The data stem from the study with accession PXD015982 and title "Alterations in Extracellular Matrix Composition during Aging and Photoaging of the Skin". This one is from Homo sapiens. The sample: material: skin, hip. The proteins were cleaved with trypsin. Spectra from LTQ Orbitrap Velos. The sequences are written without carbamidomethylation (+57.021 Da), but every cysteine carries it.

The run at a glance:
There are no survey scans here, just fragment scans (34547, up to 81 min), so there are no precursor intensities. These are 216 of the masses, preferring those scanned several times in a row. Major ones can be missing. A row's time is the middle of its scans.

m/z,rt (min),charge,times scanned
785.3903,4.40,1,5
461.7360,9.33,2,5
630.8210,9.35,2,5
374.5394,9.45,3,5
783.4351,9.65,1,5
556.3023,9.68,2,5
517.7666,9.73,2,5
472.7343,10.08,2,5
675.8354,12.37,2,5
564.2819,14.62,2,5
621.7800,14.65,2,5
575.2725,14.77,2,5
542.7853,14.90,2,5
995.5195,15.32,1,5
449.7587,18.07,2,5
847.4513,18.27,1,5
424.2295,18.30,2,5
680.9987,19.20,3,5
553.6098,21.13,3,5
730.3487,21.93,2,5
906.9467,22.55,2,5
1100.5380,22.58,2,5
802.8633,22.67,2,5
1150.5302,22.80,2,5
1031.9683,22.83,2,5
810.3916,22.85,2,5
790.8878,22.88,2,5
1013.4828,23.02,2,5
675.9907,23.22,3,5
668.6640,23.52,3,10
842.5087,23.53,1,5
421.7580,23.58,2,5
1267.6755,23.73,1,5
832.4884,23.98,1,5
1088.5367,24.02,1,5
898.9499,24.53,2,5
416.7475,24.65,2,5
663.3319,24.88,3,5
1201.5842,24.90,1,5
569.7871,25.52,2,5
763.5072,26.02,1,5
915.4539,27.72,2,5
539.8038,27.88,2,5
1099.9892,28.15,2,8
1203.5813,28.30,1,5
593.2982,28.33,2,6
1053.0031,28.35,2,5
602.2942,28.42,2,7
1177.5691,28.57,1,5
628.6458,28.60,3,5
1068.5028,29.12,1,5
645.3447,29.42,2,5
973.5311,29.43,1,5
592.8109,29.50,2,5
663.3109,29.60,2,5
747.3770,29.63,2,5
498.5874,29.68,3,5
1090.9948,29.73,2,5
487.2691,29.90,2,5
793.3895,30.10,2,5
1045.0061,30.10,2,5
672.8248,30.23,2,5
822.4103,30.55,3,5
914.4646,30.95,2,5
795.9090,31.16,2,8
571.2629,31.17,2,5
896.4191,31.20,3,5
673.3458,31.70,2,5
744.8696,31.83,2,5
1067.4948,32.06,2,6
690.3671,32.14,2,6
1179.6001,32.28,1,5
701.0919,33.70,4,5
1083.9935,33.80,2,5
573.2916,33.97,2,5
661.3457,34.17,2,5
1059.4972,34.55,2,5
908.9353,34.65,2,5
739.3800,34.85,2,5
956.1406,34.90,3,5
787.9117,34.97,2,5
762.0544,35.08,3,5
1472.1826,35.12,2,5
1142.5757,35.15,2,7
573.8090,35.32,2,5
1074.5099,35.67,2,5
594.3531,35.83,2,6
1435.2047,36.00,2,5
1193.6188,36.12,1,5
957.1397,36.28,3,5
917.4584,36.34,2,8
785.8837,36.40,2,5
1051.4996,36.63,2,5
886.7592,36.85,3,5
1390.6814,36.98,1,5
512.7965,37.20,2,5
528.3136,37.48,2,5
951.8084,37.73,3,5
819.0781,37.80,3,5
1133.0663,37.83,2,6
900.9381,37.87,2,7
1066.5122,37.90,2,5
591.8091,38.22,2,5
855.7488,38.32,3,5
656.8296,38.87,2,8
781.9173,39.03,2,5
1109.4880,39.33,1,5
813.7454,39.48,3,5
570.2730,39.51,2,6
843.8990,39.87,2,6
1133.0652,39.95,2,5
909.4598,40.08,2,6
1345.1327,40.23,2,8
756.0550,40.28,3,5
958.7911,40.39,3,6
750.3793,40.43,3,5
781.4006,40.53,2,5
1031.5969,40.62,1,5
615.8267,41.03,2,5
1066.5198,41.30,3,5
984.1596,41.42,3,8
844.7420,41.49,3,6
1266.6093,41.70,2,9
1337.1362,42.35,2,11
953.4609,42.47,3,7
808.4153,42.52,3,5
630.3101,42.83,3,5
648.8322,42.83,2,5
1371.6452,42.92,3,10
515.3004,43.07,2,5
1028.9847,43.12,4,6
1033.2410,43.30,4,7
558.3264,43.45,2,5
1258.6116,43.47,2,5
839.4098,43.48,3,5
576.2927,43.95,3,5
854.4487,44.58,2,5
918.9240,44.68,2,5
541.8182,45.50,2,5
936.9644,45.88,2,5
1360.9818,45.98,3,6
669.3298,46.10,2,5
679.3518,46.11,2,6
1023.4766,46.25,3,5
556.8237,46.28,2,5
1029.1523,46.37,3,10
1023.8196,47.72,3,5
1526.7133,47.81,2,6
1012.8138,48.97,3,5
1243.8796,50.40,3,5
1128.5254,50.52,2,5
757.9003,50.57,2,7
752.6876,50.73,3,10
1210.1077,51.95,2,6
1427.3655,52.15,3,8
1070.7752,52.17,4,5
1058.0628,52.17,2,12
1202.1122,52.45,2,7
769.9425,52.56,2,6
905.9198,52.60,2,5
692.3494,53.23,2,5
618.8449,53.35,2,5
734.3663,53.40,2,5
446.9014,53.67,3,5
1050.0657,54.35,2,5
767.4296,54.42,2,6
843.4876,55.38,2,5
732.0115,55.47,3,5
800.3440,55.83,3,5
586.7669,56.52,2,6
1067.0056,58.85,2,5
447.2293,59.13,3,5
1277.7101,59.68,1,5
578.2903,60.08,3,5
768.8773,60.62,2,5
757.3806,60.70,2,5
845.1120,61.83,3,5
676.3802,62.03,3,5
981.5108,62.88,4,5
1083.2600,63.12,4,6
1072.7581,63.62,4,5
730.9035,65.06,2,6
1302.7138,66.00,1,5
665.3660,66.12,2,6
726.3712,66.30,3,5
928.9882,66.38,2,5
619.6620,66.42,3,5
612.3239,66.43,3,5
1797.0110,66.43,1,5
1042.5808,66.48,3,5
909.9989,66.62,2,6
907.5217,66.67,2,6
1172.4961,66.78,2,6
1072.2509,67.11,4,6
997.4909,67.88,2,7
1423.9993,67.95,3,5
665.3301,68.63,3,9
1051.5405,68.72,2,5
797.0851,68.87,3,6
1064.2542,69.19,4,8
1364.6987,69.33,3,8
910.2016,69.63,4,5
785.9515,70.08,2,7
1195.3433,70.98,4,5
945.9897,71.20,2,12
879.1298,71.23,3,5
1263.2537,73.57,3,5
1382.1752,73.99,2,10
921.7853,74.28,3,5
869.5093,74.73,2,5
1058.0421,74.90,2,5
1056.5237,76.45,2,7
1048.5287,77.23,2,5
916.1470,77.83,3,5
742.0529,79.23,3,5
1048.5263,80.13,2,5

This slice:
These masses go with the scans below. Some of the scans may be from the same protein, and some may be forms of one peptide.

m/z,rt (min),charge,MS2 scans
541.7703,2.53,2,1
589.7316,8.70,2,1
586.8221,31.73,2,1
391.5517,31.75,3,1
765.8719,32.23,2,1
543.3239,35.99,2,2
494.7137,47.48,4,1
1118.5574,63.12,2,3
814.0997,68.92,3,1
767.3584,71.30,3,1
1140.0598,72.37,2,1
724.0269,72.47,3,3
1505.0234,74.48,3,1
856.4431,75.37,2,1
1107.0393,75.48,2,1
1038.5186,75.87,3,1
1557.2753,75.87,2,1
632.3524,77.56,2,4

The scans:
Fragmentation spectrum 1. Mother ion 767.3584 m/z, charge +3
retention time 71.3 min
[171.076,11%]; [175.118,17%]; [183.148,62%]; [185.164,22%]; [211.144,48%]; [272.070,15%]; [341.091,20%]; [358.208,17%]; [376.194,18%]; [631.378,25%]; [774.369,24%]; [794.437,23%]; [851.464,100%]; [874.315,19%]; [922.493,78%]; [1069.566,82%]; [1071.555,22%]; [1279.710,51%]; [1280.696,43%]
Assignment: ECCQSNLEPLFAGYIETLR 90%
From: Keratin, type II cuticular Hb3 (KRT83, P78385) (or a close relative)
Peak annotations:
mz,ion
175.118,y1
183.148,int PL-CO
211.144,int PL
272.070,b2-H2O
631.378,y5
794.437,y6
851.464,y7
874.315,b7-H2O
922.493,y8
1069.566,y9
1279.710,y11

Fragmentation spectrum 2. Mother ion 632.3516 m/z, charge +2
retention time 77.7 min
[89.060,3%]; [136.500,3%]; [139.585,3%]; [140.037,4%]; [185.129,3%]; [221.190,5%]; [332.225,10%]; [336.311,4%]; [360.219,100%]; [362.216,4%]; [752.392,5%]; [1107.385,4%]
Assignment: ALKFLEDSNVK 30%; anything else 70%
From: Calmin (CLMN, Q96JQ2), if the peptide is right
Peak annotations:
mz,ion
185.129,b2
360.219,y3

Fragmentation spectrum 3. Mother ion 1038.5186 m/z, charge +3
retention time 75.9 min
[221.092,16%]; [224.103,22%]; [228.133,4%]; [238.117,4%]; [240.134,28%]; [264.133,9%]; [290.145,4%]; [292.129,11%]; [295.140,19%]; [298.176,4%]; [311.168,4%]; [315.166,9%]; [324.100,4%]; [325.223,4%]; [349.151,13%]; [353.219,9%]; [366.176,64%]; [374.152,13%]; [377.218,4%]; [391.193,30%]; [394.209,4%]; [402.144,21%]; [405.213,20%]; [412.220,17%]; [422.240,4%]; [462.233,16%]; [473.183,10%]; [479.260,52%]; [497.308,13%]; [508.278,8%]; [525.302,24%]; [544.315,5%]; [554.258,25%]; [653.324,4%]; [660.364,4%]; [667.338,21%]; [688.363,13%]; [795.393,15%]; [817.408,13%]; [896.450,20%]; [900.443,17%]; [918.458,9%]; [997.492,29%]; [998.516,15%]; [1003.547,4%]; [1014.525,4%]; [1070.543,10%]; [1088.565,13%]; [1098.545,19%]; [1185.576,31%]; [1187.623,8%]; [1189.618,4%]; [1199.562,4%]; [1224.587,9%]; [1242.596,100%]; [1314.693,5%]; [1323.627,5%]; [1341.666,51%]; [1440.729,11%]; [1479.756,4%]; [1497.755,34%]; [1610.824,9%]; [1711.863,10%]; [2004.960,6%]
Assignment: GCP(ox)AALPLSNLYETLGVVGSTTTQLYTDR 70%; anything else 30%
From: Transforming growth factor-beta-induced protein ig-h3 (TGFBI, Q15582), if the peptide is right
Peak annotations:
mz,ion
228.133,int NL
290.145,y2
298.176,int PLS
315.166,int LSN
353.219,int AALP
374.152,a4
391.193,y3
402.144,b4
405.213,int QLY
412.220,int PLSN
473.183,b5
525.302,int PLSNL
554.258,y4
667.338,y5
688.363,int PLSNLY
795.393,y6
896.450,y7
997.492,b10
1098.545,y9
1185.576,y10
1224.587,y11-H2O
1242.596,y11
1341.666,y12
1440.729,y13
1479.756,y14-H2O
1497.755,y14
1610.824,y15
1711.863,y16

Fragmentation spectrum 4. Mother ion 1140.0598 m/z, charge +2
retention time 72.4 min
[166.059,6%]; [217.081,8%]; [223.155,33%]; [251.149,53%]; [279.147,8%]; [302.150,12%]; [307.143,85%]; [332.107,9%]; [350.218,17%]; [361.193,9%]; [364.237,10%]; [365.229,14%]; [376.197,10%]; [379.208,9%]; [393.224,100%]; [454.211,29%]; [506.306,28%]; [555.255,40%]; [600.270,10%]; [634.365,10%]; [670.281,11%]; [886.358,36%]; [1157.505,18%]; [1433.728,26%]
Assignment: (carb)-VIHLQFNNIASITDDTFCK 80%; anything else 20%
From: Mimecan (OGN, P20774), if the peptide is right
Peak annotations:
mz,ion
217.081,int TD
223.155,int IH-CO
251.149,int IH
307.143,y2
332.107,int TDD
365.229,a3
379.208,int HLQ
393.224,b3
454.211,y3
506.306,b4
555.255,y4
634.365,b5
670.281,y5
886.358,y7
1157.505,y10

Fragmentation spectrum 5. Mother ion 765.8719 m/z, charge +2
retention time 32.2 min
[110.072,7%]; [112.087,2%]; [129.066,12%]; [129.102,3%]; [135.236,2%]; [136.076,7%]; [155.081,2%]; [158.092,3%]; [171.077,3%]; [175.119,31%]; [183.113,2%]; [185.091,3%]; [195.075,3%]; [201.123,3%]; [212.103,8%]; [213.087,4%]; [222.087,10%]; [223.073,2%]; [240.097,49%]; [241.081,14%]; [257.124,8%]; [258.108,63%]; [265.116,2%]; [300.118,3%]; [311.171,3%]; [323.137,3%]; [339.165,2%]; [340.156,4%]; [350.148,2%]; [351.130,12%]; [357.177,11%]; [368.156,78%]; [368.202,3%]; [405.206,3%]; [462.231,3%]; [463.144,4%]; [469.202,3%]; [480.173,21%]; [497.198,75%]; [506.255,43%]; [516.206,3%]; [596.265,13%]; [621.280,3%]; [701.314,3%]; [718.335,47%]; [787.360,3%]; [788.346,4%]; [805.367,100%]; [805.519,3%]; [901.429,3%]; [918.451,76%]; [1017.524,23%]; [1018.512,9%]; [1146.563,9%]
Assignment: QQQEVISPDTTER 99%
From: Collagen alpha-2(VI) chain (COL6A2, P12110)
Peak annotations:
mz,ion
112.087,Imm-R-NH3
158.092,y1-NH3
175.119,y1
183.113,int IS-H2O
185.091,int SP
201.123,int IS
213.087,int PD
240.097,b2-NH3
257.124,b2
258.108,int QE
300.118,int SPD
339.165,int QEV-H2O
357.177,int QEV
368.156,b3-NH3
405.206,y3
497.198,b4-NH3
506.255,y4
596.265,b5-NH3
621.280,y5
701.314,y6-NH3
718.335,y6
787.360,y7-H2O
788.346,y7-NH3
805.367,y7
901.429,y8-NH3
918.451,y8
1017.524,y9
1146.563,y10

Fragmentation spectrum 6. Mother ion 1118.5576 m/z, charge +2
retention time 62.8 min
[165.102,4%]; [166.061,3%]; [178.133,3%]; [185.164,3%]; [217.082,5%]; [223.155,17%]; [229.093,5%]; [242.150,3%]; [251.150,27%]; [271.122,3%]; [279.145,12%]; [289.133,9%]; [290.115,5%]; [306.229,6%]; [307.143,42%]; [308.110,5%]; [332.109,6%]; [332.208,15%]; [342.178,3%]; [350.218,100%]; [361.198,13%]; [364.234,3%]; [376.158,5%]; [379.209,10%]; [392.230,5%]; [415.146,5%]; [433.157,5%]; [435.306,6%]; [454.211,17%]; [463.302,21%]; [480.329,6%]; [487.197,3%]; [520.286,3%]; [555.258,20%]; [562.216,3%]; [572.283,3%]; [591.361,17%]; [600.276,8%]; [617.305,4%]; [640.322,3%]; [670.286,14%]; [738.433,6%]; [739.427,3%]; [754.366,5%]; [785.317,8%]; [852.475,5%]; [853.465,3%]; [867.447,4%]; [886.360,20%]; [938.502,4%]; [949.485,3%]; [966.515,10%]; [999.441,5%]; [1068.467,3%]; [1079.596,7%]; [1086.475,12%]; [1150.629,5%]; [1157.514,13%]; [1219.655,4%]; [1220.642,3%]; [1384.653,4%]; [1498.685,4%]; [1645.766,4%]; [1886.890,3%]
Assignment: VIHLQFNNIASITDDTFCK 99%
From: Mimecan (OGN, P20774)
Peak annotations:
mz,ion
185.164,a2
217.082,int TD
223.155,int IH-CO
229.093,int NN
242.150,int LQ
251.150,int IH
289.133,y2-H2O
290.115,y2-NH3
307.143,y2
332.109,int TDD
332.208,b3-H2O
342.178,int NNI
350.218,b3
364.234,int IHL
376.158,int FNN
379.209,int HLQ
433.157,int TDDT
435.306,a4
454.211,y3
463.302,b4
555.258,y4
591.361,b5
670.286,y5
738.433,b6
785.317,y6
852.475,b7
886.360,y7
949.485,b8-NH3
966.515,b8
999.441,y8
1068.467,y9-H2O
1079.596,b9
1086.475,y9
1150.629,b10
1157.514,y10
1219.655,b11-H2O
1220.642,b11-NH3
1384.653,y12
1498.685,y13
1645.766,y14
1886.890,y16

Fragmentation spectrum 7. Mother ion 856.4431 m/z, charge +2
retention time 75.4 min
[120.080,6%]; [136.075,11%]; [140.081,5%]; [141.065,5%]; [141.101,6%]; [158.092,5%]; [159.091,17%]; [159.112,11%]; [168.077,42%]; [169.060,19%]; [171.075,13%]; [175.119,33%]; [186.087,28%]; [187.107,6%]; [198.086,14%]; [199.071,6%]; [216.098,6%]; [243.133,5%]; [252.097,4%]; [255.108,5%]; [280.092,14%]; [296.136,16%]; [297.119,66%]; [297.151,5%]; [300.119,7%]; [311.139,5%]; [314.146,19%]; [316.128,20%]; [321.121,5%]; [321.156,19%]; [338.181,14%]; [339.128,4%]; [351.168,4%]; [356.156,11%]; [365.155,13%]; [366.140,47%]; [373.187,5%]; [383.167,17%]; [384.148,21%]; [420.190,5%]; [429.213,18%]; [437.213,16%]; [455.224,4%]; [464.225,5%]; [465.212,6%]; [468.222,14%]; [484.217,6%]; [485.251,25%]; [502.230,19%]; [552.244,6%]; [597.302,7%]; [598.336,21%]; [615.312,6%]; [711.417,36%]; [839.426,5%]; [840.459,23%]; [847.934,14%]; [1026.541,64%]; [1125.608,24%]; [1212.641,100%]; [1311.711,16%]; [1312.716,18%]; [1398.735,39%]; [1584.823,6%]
Assignment: QGQSVSVWELLFYR 99%
From: Epiplakin (EPPK1, P58107)
Peak annotations:
mz,ion
120.080,Imm-F
136.075,Imm-Y
158.092,a2
159.091,Imm-W
159.112,int SV-CO
168.077,b2-H2O
169.060,b2-NH3
175.119,y1
186.087,b2
187.107,int SV
198.086,int QS-H2O
216.098,int QS
243.133,int EL
296.136,b3-H2O
297.119,b3-NH3
311.139,int FY
314.146,b3
316.128,int WE
321.156,y2-NH3
338.181,y2
373.187,int SVW
383.167,b4-H2O
384.148,b4-NH3
429.213,int WEL
468.222,y3-NH3
485.251,y3
502.230,int SVWE
598.336,y4
711.417,y5
840.459,y6
847.934,prec-NH3 2+
1026.541,y7
1125.608,y8
1212.641,y9
1311.711,y10
1312.716,y10 isotope
1398.735,y11

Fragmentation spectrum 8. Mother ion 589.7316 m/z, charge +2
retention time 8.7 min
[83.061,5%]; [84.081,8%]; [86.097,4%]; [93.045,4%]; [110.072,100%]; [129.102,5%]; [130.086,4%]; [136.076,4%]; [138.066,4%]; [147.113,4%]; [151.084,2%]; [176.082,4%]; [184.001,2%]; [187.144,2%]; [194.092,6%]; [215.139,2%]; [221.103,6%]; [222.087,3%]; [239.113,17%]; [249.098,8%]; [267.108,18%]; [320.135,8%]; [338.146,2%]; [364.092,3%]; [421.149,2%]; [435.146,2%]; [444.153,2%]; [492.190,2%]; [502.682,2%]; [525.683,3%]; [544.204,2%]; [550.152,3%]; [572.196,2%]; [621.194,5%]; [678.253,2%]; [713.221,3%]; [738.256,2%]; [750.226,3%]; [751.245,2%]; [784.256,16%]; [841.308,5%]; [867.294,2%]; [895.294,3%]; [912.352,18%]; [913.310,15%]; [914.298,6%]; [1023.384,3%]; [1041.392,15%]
Assignment: HEAYGECYK, carrying a sodium ion in place of a proton (+21.982 Da) at an undetermined site 90%
From: Collagen alpha-2(VI) chain (COL6A2, P12110)
Peak annotations:
mz,ion
84.081,Imm-K-NH3
110.072,Imm-H
129.102,y1-H2O
130.086,y1-NH3
136.076,Imm-Y
147.113,y1
239.113,a2
249.098,b2-H2O
267.108,b2
320.135,b3-H2O
338.146,b3
435.146,b7 2+
678.253,y5
841.308,y6
912.352,y7
1023.384,y8-H2O
1041.392,y8

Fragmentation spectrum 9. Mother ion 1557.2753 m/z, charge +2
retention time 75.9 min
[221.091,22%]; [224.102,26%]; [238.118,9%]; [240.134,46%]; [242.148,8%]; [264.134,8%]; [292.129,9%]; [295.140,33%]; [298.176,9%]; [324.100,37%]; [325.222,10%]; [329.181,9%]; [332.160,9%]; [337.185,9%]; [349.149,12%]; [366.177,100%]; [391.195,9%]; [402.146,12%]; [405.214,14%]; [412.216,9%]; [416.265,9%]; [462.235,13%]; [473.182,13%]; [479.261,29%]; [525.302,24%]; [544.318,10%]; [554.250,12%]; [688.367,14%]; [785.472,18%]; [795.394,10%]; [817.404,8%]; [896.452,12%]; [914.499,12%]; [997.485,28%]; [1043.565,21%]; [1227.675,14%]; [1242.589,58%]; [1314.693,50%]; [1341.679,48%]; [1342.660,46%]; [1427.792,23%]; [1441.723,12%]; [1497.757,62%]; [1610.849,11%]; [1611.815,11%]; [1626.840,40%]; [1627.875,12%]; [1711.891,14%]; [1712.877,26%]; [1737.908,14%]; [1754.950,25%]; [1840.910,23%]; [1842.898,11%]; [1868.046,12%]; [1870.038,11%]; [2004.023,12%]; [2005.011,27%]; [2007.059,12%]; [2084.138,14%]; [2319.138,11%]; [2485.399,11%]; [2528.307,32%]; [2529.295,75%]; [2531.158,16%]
Assignment: GCP(ox)AALPLSNLYETLGVVGSTTTQLYTDR 70%; anything else 30%
From: Transforming growth factor-beta-induced protein ig-h3 (TGFBI, Q15582), if the peptide is right
Peak annotations:
mz,ion
298.176,int PLS
391.195,y3
402.146,b4
405.214,int QLY
473.182,b5
525.302,int PLSNL
554.250,y4
688.367,int PLSNLY
795.394,y6
896.452,y7
997.485,b10
1242.589,y11
1341.679,y12
1497.757,y14
1610.849,y15
1711.891,y16
1840.910,y17
2004.023,y18
2005.011,y18 isotope
2319.138,b23
2528.307,y23
2529.295,y23 isotope

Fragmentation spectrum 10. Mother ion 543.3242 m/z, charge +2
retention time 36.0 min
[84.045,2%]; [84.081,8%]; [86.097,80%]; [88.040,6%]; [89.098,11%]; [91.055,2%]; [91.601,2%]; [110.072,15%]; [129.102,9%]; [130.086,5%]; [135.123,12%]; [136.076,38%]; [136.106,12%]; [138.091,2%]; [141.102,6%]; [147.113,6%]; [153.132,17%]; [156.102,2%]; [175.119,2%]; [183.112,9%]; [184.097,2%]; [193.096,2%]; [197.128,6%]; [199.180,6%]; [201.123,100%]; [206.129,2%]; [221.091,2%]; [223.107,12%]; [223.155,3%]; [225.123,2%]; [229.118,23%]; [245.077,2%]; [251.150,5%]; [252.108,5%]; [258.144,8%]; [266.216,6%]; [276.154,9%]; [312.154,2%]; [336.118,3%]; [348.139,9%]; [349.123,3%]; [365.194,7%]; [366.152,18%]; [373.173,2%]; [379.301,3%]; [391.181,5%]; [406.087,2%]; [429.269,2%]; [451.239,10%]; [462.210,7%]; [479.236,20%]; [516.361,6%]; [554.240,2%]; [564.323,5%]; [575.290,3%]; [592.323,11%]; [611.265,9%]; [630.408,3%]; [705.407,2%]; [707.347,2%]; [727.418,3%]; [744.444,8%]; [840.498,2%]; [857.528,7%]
Assignment: DLLNNHILK(+6) 99%
From: Transforming growth factor-beta-induced protein ig-h3 (TGFBI, Q15582)
Peak annotations:
mz,ion
86.097,Imm-L/I
88.040,a1
110.072,Imm-H
135.123,y1-H2O
136.106,y1-NH3
153.132,y1
201.123,a2
223.155,int HI-CO
229.118,b2
251.150,int HI
252.108,int NH
266.216,y2
365.194,int NHI
366.152,int NNH
379.301,y3
429.269,y7 2+
479.236,int LNNH
516.361,y4
630.408,y5
707.347,b6
727.418,y6-NH3
744.444,y6
840.498,y7-NH3
857.528,y7

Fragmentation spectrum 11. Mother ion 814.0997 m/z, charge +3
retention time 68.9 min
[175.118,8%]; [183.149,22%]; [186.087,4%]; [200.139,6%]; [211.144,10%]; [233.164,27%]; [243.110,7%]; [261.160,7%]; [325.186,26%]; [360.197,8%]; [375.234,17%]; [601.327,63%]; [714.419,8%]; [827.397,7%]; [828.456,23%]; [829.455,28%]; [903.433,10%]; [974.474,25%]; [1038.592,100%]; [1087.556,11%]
Assignment: FLYLDHNALESVPLNLPESLR 99%
From: Mimecan (OGN, P20774)
Peak annotations:
mz,ion
175.118,y1
183.149,int PL-CO
186.087,int NA
211.144,int PL
233.164,a2
261.160,b2
325.186,int PLN
375.234,y3
601.327,y5
714.419,y6
828.456,y7
903.433,b7
974.474,b8
1038.592,y9
1087.556,b9

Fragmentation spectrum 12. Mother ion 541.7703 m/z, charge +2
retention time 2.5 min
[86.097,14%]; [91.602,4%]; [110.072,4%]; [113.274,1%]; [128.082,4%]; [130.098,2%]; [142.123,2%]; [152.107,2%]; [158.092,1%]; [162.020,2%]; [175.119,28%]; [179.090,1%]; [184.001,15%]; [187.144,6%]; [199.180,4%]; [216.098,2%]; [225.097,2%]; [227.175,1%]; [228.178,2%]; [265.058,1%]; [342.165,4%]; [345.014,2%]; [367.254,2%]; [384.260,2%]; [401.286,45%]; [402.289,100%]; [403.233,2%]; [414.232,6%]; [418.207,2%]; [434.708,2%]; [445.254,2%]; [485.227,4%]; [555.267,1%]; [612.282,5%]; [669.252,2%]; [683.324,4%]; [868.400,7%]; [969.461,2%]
Assignment: LTGGAAGHQDR 99%
From: Ly6/PLAUR domain-containing protein 3 (LYPD3, O95274)
Peak annotations:
mz,ion
86.097,Imm-L/I
110.072,Imm-H
158.092,y1-NH3
175.119,y1
187.144,a2
216.098,int TGG
342.165,y6 2+
418.207,y3
434.708,y9 2+
485.227,y10 2+
555.267,y4
612.282,y5
683.324,y6
868.400,y9
969.461,y10

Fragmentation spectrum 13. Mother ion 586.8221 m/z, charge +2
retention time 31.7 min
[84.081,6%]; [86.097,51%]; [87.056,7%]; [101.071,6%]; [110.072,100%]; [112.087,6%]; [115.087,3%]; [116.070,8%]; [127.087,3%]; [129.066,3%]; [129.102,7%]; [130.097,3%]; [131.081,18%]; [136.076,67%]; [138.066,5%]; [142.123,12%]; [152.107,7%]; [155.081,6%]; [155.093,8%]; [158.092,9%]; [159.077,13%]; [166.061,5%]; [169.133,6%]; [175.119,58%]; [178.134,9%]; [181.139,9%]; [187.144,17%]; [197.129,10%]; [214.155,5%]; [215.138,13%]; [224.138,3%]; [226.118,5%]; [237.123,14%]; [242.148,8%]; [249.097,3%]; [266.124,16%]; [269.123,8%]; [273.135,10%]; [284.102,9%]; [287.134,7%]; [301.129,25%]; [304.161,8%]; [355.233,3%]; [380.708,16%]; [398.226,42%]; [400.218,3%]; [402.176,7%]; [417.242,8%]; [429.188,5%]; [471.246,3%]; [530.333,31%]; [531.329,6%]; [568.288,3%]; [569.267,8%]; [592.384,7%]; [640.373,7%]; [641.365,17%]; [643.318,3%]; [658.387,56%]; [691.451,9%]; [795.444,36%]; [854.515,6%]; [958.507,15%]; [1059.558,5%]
Assignment: LTYHQLLER 99%
From: Epiplakin (EPPK1, P58107)
Peak annotations:
mz,ion
86.097,Imm-L/I
101.071,Imm-Q
110.072,Imm-H
112.087,Imm-R-NH3
136.076,Imm-Y
158.092,y1-NH3
175.119,y1
187.144,a2
197.129,b2-H2O
214.155,int QL-CO
215.138,b2
242.148,int QL
266.124,int HQ
273.135,int YH-CO
287.134,y2-NH3
301.129,int YH
304.161,y2
355.233,int QLL
398.226,y6 2+
400.218,y3-NH3
402.176,int TYH
417.242,y3
429.188,int YHQ
471.246,y7-NH3 2+
530.333,y4
640.373,y5-H2O
641.365,y5-NH3
643.318,b5
658.387,y5
795.444,y6
958.507,y7
1059.558,y8

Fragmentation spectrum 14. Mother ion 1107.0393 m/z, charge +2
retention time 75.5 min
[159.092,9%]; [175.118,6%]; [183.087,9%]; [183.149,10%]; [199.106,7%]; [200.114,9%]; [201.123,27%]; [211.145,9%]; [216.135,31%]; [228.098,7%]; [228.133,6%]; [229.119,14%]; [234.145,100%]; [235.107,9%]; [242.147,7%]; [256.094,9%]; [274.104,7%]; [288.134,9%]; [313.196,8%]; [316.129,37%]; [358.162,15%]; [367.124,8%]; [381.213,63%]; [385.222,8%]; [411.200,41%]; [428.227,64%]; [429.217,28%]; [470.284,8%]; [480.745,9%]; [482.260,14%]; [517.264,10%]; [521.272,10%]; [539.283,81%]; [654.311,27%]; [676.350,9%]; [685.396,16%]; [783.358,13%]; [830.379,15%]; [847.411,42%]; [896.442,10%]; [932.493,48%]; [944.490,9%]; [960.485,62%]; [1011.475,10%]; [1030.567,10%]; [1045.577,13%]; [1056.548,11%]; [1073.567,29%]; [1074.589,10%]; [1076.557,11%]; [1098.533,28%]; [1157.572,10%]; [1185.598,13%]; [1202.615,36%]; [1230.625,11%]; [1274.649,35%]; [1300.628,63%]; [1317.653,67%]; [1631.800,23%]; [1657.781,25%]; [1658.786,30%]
Assignment: (carb)-RLDFTGNLIEDIEDGTFSK 85%; anything else 15%
From: Mimecan (OGN, P20774)
Peak annotations:
mz,ion
200.114,b1
201.123,int LD-CO
216.135,y2-H2O
228.133,int NL
229.119,int LD
234.145,y2
235.107,int FS
256.094,int DGT-H2O
274.104,int DGT
313.196,b2
358.162,int IED
381.213,y3
411.200,b3-NH3
428.227,b3
482.260,y4
521.272,y5-H2O
539.283,y5
654.311,y6
676.350,b5
783.358,y7
830.379,b7-NH3
847.411,b7
896.442,y8
932.493,a8
960.485,b8
1011.475,y9
1045.577,a9
1056.548,b9-NH3
1073.567,b9
1098.533,prec-NH3 2+
1185.598,b10-NH3
1202.615,b10
1300.628,b11-NH3
1317.653,b11
1657.781,b14-NH3
1658.786,b14-NH3 isotope

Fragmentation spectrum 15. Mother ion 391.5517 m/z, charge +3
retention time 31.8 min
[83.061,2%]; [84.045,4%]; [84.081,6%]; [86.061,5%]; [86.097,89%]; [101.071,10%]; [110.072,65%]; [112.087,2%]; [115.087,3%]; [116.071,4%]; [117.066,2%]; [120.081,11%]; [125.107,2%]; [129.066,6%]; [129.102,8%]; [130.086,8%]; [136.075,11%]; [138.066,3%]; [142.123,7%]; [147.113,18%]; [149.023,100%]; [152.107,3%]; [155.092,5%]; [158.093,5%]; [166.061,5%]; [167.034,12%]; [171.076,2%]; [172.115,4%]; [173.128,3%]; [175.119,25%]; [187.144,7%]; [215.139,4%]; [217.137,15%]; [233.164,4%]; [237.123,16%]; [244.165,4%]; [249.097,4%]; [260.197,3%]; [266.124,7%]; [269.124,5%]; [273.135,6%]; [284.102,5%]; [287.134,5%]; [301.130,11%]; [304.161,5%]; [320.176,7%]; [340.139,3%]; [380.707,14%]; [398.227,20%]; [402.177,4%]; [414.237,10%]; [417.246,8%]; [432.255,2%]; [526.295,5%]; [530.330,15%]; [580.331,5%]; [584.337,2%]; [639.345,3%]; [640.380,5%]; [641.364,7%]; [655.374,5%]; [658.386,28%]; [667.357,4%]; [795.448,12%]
The same neutral mass as scan 13, in a different charge state and at about the same time. The peaks in common include scan 13's b2, y1, y2, y3, y4, y5, y6 and y6 2+.
Assignment: LTYHQLLER 99%
From: Epiplakin (EPPK1, P58107)
Peak annotations:
mz,ion
84.045,Imm-E-H2O
86.097,Imm-L/I
101.071,Imm-Q
110.072,Imm-H
112.087,Imm-R-NH3
136.075,Imm-Y
158.093,y1-NH3
175.119,y1
187.144,a2
215.139,b2
266.124,int HQ
273.135,int YH-CO
287.134,y2-NH3
301.130,int YH
304.161,y2
320.176,y7 3+
398.227,y6 2+
402.177,int TYH
417.246,y3
530.330,y4
640.380,y5-H2O
641.364,y5-NH3
658.386,y5
795.448,y6

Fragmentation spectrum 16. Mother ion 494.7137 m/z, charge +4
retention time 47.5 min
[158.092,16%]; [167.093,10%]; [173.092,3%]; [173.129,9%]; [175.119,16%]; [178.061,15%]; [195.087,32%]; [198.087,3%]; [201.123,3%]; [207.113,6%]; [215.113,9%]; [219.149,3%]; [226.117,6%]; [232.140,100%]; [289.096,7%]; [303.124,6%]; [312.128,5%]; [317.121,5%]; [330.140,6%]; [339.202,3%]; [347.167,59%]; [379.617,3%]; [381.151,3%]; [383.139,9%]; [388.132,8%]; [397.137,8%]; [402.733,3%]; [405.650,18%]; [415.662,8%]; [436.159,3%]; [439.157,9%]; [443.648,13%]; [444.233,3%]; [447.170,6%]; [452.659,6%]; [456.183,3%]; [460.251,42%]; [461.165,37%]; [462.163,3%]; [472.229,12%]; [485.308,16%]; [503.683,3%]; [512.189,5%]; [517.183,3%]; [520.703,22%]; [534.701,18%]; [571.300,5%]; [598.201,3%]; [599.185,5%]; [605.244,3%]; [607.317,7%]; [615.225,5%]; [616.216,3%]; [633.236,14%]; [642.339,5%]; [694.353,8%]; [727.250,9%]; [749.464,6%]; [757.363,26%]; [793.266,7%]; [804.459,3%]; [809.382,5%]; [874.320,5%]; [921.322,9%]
Assignment: GHGEDHCQFVDSFLDGR 99%
From: Target of Nesh-SH3 (ABI3BP, Q7Z7G0)
Peak annotations:
mz,ion
158.092,y1-NH3
167.093,a2
175.119,y1
195.087,b2
215.113,y2-NH3
232.140,y2
289.096,int CQ
317.121,b6 2+
330.140,y3-NH3
347.167,y3
381.151,b4
388.132,b7-H2O 2+
397.137,b7 2+
439.157,int HGED
460.251,y4
461.165,b8 2+
534.701,b9 2+
605.244,a6
607.317,y5
615.225,b6-H2O
633.236,b6
694.353,y6
793.266,b7
809.382,y7
921.322,b8

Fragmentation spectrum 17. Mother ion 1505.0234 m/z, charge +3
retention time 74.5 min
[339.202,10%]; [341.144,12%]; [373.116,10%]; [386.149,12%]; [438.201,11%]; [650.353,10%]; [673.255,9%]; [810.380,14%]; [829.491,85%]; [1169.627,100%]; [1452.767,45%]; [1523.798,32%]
Assignment: FIDDM(ox)EDVLCPDPQIVCPDLPCQTDAPWPGGEPPVTFLR 60%; anything else 40%
From: a variant or close relative of Collagen alpha-2(VI) chain (COL6A2, P12110), if the peptide is right
Peak annotations:
mz,ion
339.202,int PQI
341.144,int DPQ
373.116,int CPD
386.149,int PCQ
438.201,int PDPQ
650.353,int PDPQIV
829.491,y7
1169.627,y11
1452.767,y13
1523.798,y14

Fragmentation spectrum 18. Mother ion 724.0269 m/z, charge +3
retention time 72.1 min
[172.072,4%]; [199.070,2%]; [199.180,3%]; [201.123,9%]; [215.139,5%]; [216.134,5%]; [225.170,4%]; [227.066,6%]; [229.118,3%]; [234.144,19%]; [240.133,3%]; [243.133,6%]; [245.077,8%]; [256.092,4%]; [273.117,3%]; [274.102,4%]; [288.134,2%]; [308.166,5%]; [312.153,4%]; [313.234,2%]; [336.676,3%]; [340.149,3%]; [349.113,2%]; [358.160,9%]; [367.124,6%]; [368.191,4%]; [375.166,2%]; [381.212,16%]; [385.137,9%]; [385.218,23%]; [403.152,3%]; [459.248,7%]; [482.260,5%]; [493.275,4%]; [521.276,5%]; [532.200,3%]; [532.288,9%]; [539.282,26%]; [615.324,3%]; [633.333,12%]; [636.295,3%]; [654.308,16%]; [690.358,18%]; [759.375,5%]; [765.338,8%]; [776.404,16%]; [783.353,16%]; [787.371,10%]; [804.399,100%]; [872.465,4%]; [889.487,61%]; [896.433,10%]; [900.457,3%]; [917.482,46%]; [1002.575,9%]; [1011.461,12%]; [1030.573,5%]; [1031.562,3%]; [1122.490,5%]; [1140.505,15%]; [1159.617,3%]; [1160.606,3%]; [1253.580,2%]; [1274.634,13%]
Relative to scan 14, the neutral mass is about 43.01 Da lighter. Recurring here: that scan's y2, y3, y4, y5, y6, y7, y8 and y9. Shifted by that mass: scan 14's b3 to 385.218, b5 to 633.333, b7 to 804.399, b8 to 917.482, b9 to 1030.573.
Assignment: RLDFTGNLIEDIEDGTFSK 99%
From: Mimecan (OGN, P20774)
Peak annotations:
mz,ion
172.072,int GN
201.123,int LD-CO
215.139,int IE-CO
216.134,y2-H2O
227.066,int ED-H2O
229.118,int LD
234.144,y2
243.133,int IE
245.077,int ED
256.092,int DGT-H2O
273.117,int TGN
274.102,int DGT
308.166,b5-H2O 2+
336.676,b6-H2O 2+
340.149,int IED-H2O
358.160,int IED
368.191,b3-NH3
381.212,y3
385.218,b3
459.248,b8 2+
482.260,y4
521.276,y5-H2O
532.288,b4
539.282,y5
615.324,b5-H2O
633.333,b5
636.295,y6-H2O
654.308,y6
690.358,b6
765.338,y7-H2O
776.404,a7
783.353,y7
787.371,b7-NH3
804.399,b7
889.487,a8
896.433,y8
900.457,b8-NH3
917.482,b8
1002.575,a9
1011.461,y9
1030.573,b9
1122.490,y10-H2O
1140.505,y10
1159.617,b10
1253.580,y11
1274.634,b11

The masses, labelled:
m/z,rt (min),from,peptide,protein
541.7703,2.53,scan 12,LTGGAAGHQDR,LYPD3
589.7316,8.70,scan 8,HEAYGECYK with a sodium ion in place of a proton (+21.982 Da); the site is not settled,COL6A2
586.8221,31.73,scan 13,LTYHQLLER,EPPK1
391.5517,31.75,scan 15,LTYHQLLER,EPPK1
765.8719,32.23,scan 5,QQQEVISPDTTER,COL6A2
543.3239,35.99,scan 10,DLLNNHILK(+6),TGFBI
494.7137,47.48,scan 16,GHGEDHCQFVDSFLDGR,ABI3BP
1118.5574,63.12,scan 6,VIHLQFNNIASITDDTFCK,OGN
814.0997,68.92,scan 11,FLYLDHNALESVPLNLPESLR,OGN
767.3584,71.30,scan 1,ECCQSNLEPLFAGYIETLR,KRT83 (or a close relative)
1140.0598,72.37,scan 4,(carb)-VIHLQFNNIASITDDTFCK (uncertain),"OGN, if the peptide is right"
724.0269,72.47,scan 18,RLDFTGNLIEDIEDGTFSK,OGN
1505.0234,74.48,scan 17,FIDDM(ox)EDVLCPDPQIVCPDLPCQTDAPWPGGEPPVTFLR (uncertain),"a variant or close relative of COL6A2, if the peptide is right"
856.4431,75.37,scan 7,QGQSVSVWELLFYR,EPPK1
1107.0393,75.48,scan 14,(carb)-RLDFTGNLIEDIEDGTFSK,OGN
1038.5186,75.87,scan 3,GCP(ox)AALPLSNLYETLGVVGSTTTQLYTDR (uncertain),"TGFBI, if the peptide is right"
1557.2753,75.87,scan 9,GCP(ox)AALPLSNLYETLGVVGSTTTQLYTDR (uncertain),"TGFBI, if the peptide is right"
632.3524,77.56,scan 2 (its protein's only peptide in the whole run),ALKFLEDSNVK (only a guess),"CLMN, if the peptide is right (rests on one peptide)"

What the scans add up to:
- Scans 5 and 8: 2 peptides of Collagen alpha-2(VI) chain (COL6A2, P12110). These scans cover residues 21-33 and 240-248 of its 1019 residues. Scan 17 may belong here too.
- Scans 6, 11, 14 and 18: 3 peptides of Mimecan (OGN, P20774). These scans cover residues 147-165 and 217-256 of its 298 residues. Scan 4 may belong here too.
- Scans 7, 13 and 15: 2 peptides of Epiplakin (EPPK1, P58107). These scans cover residues 209-217 and 2448-2461 of its 5088 residues.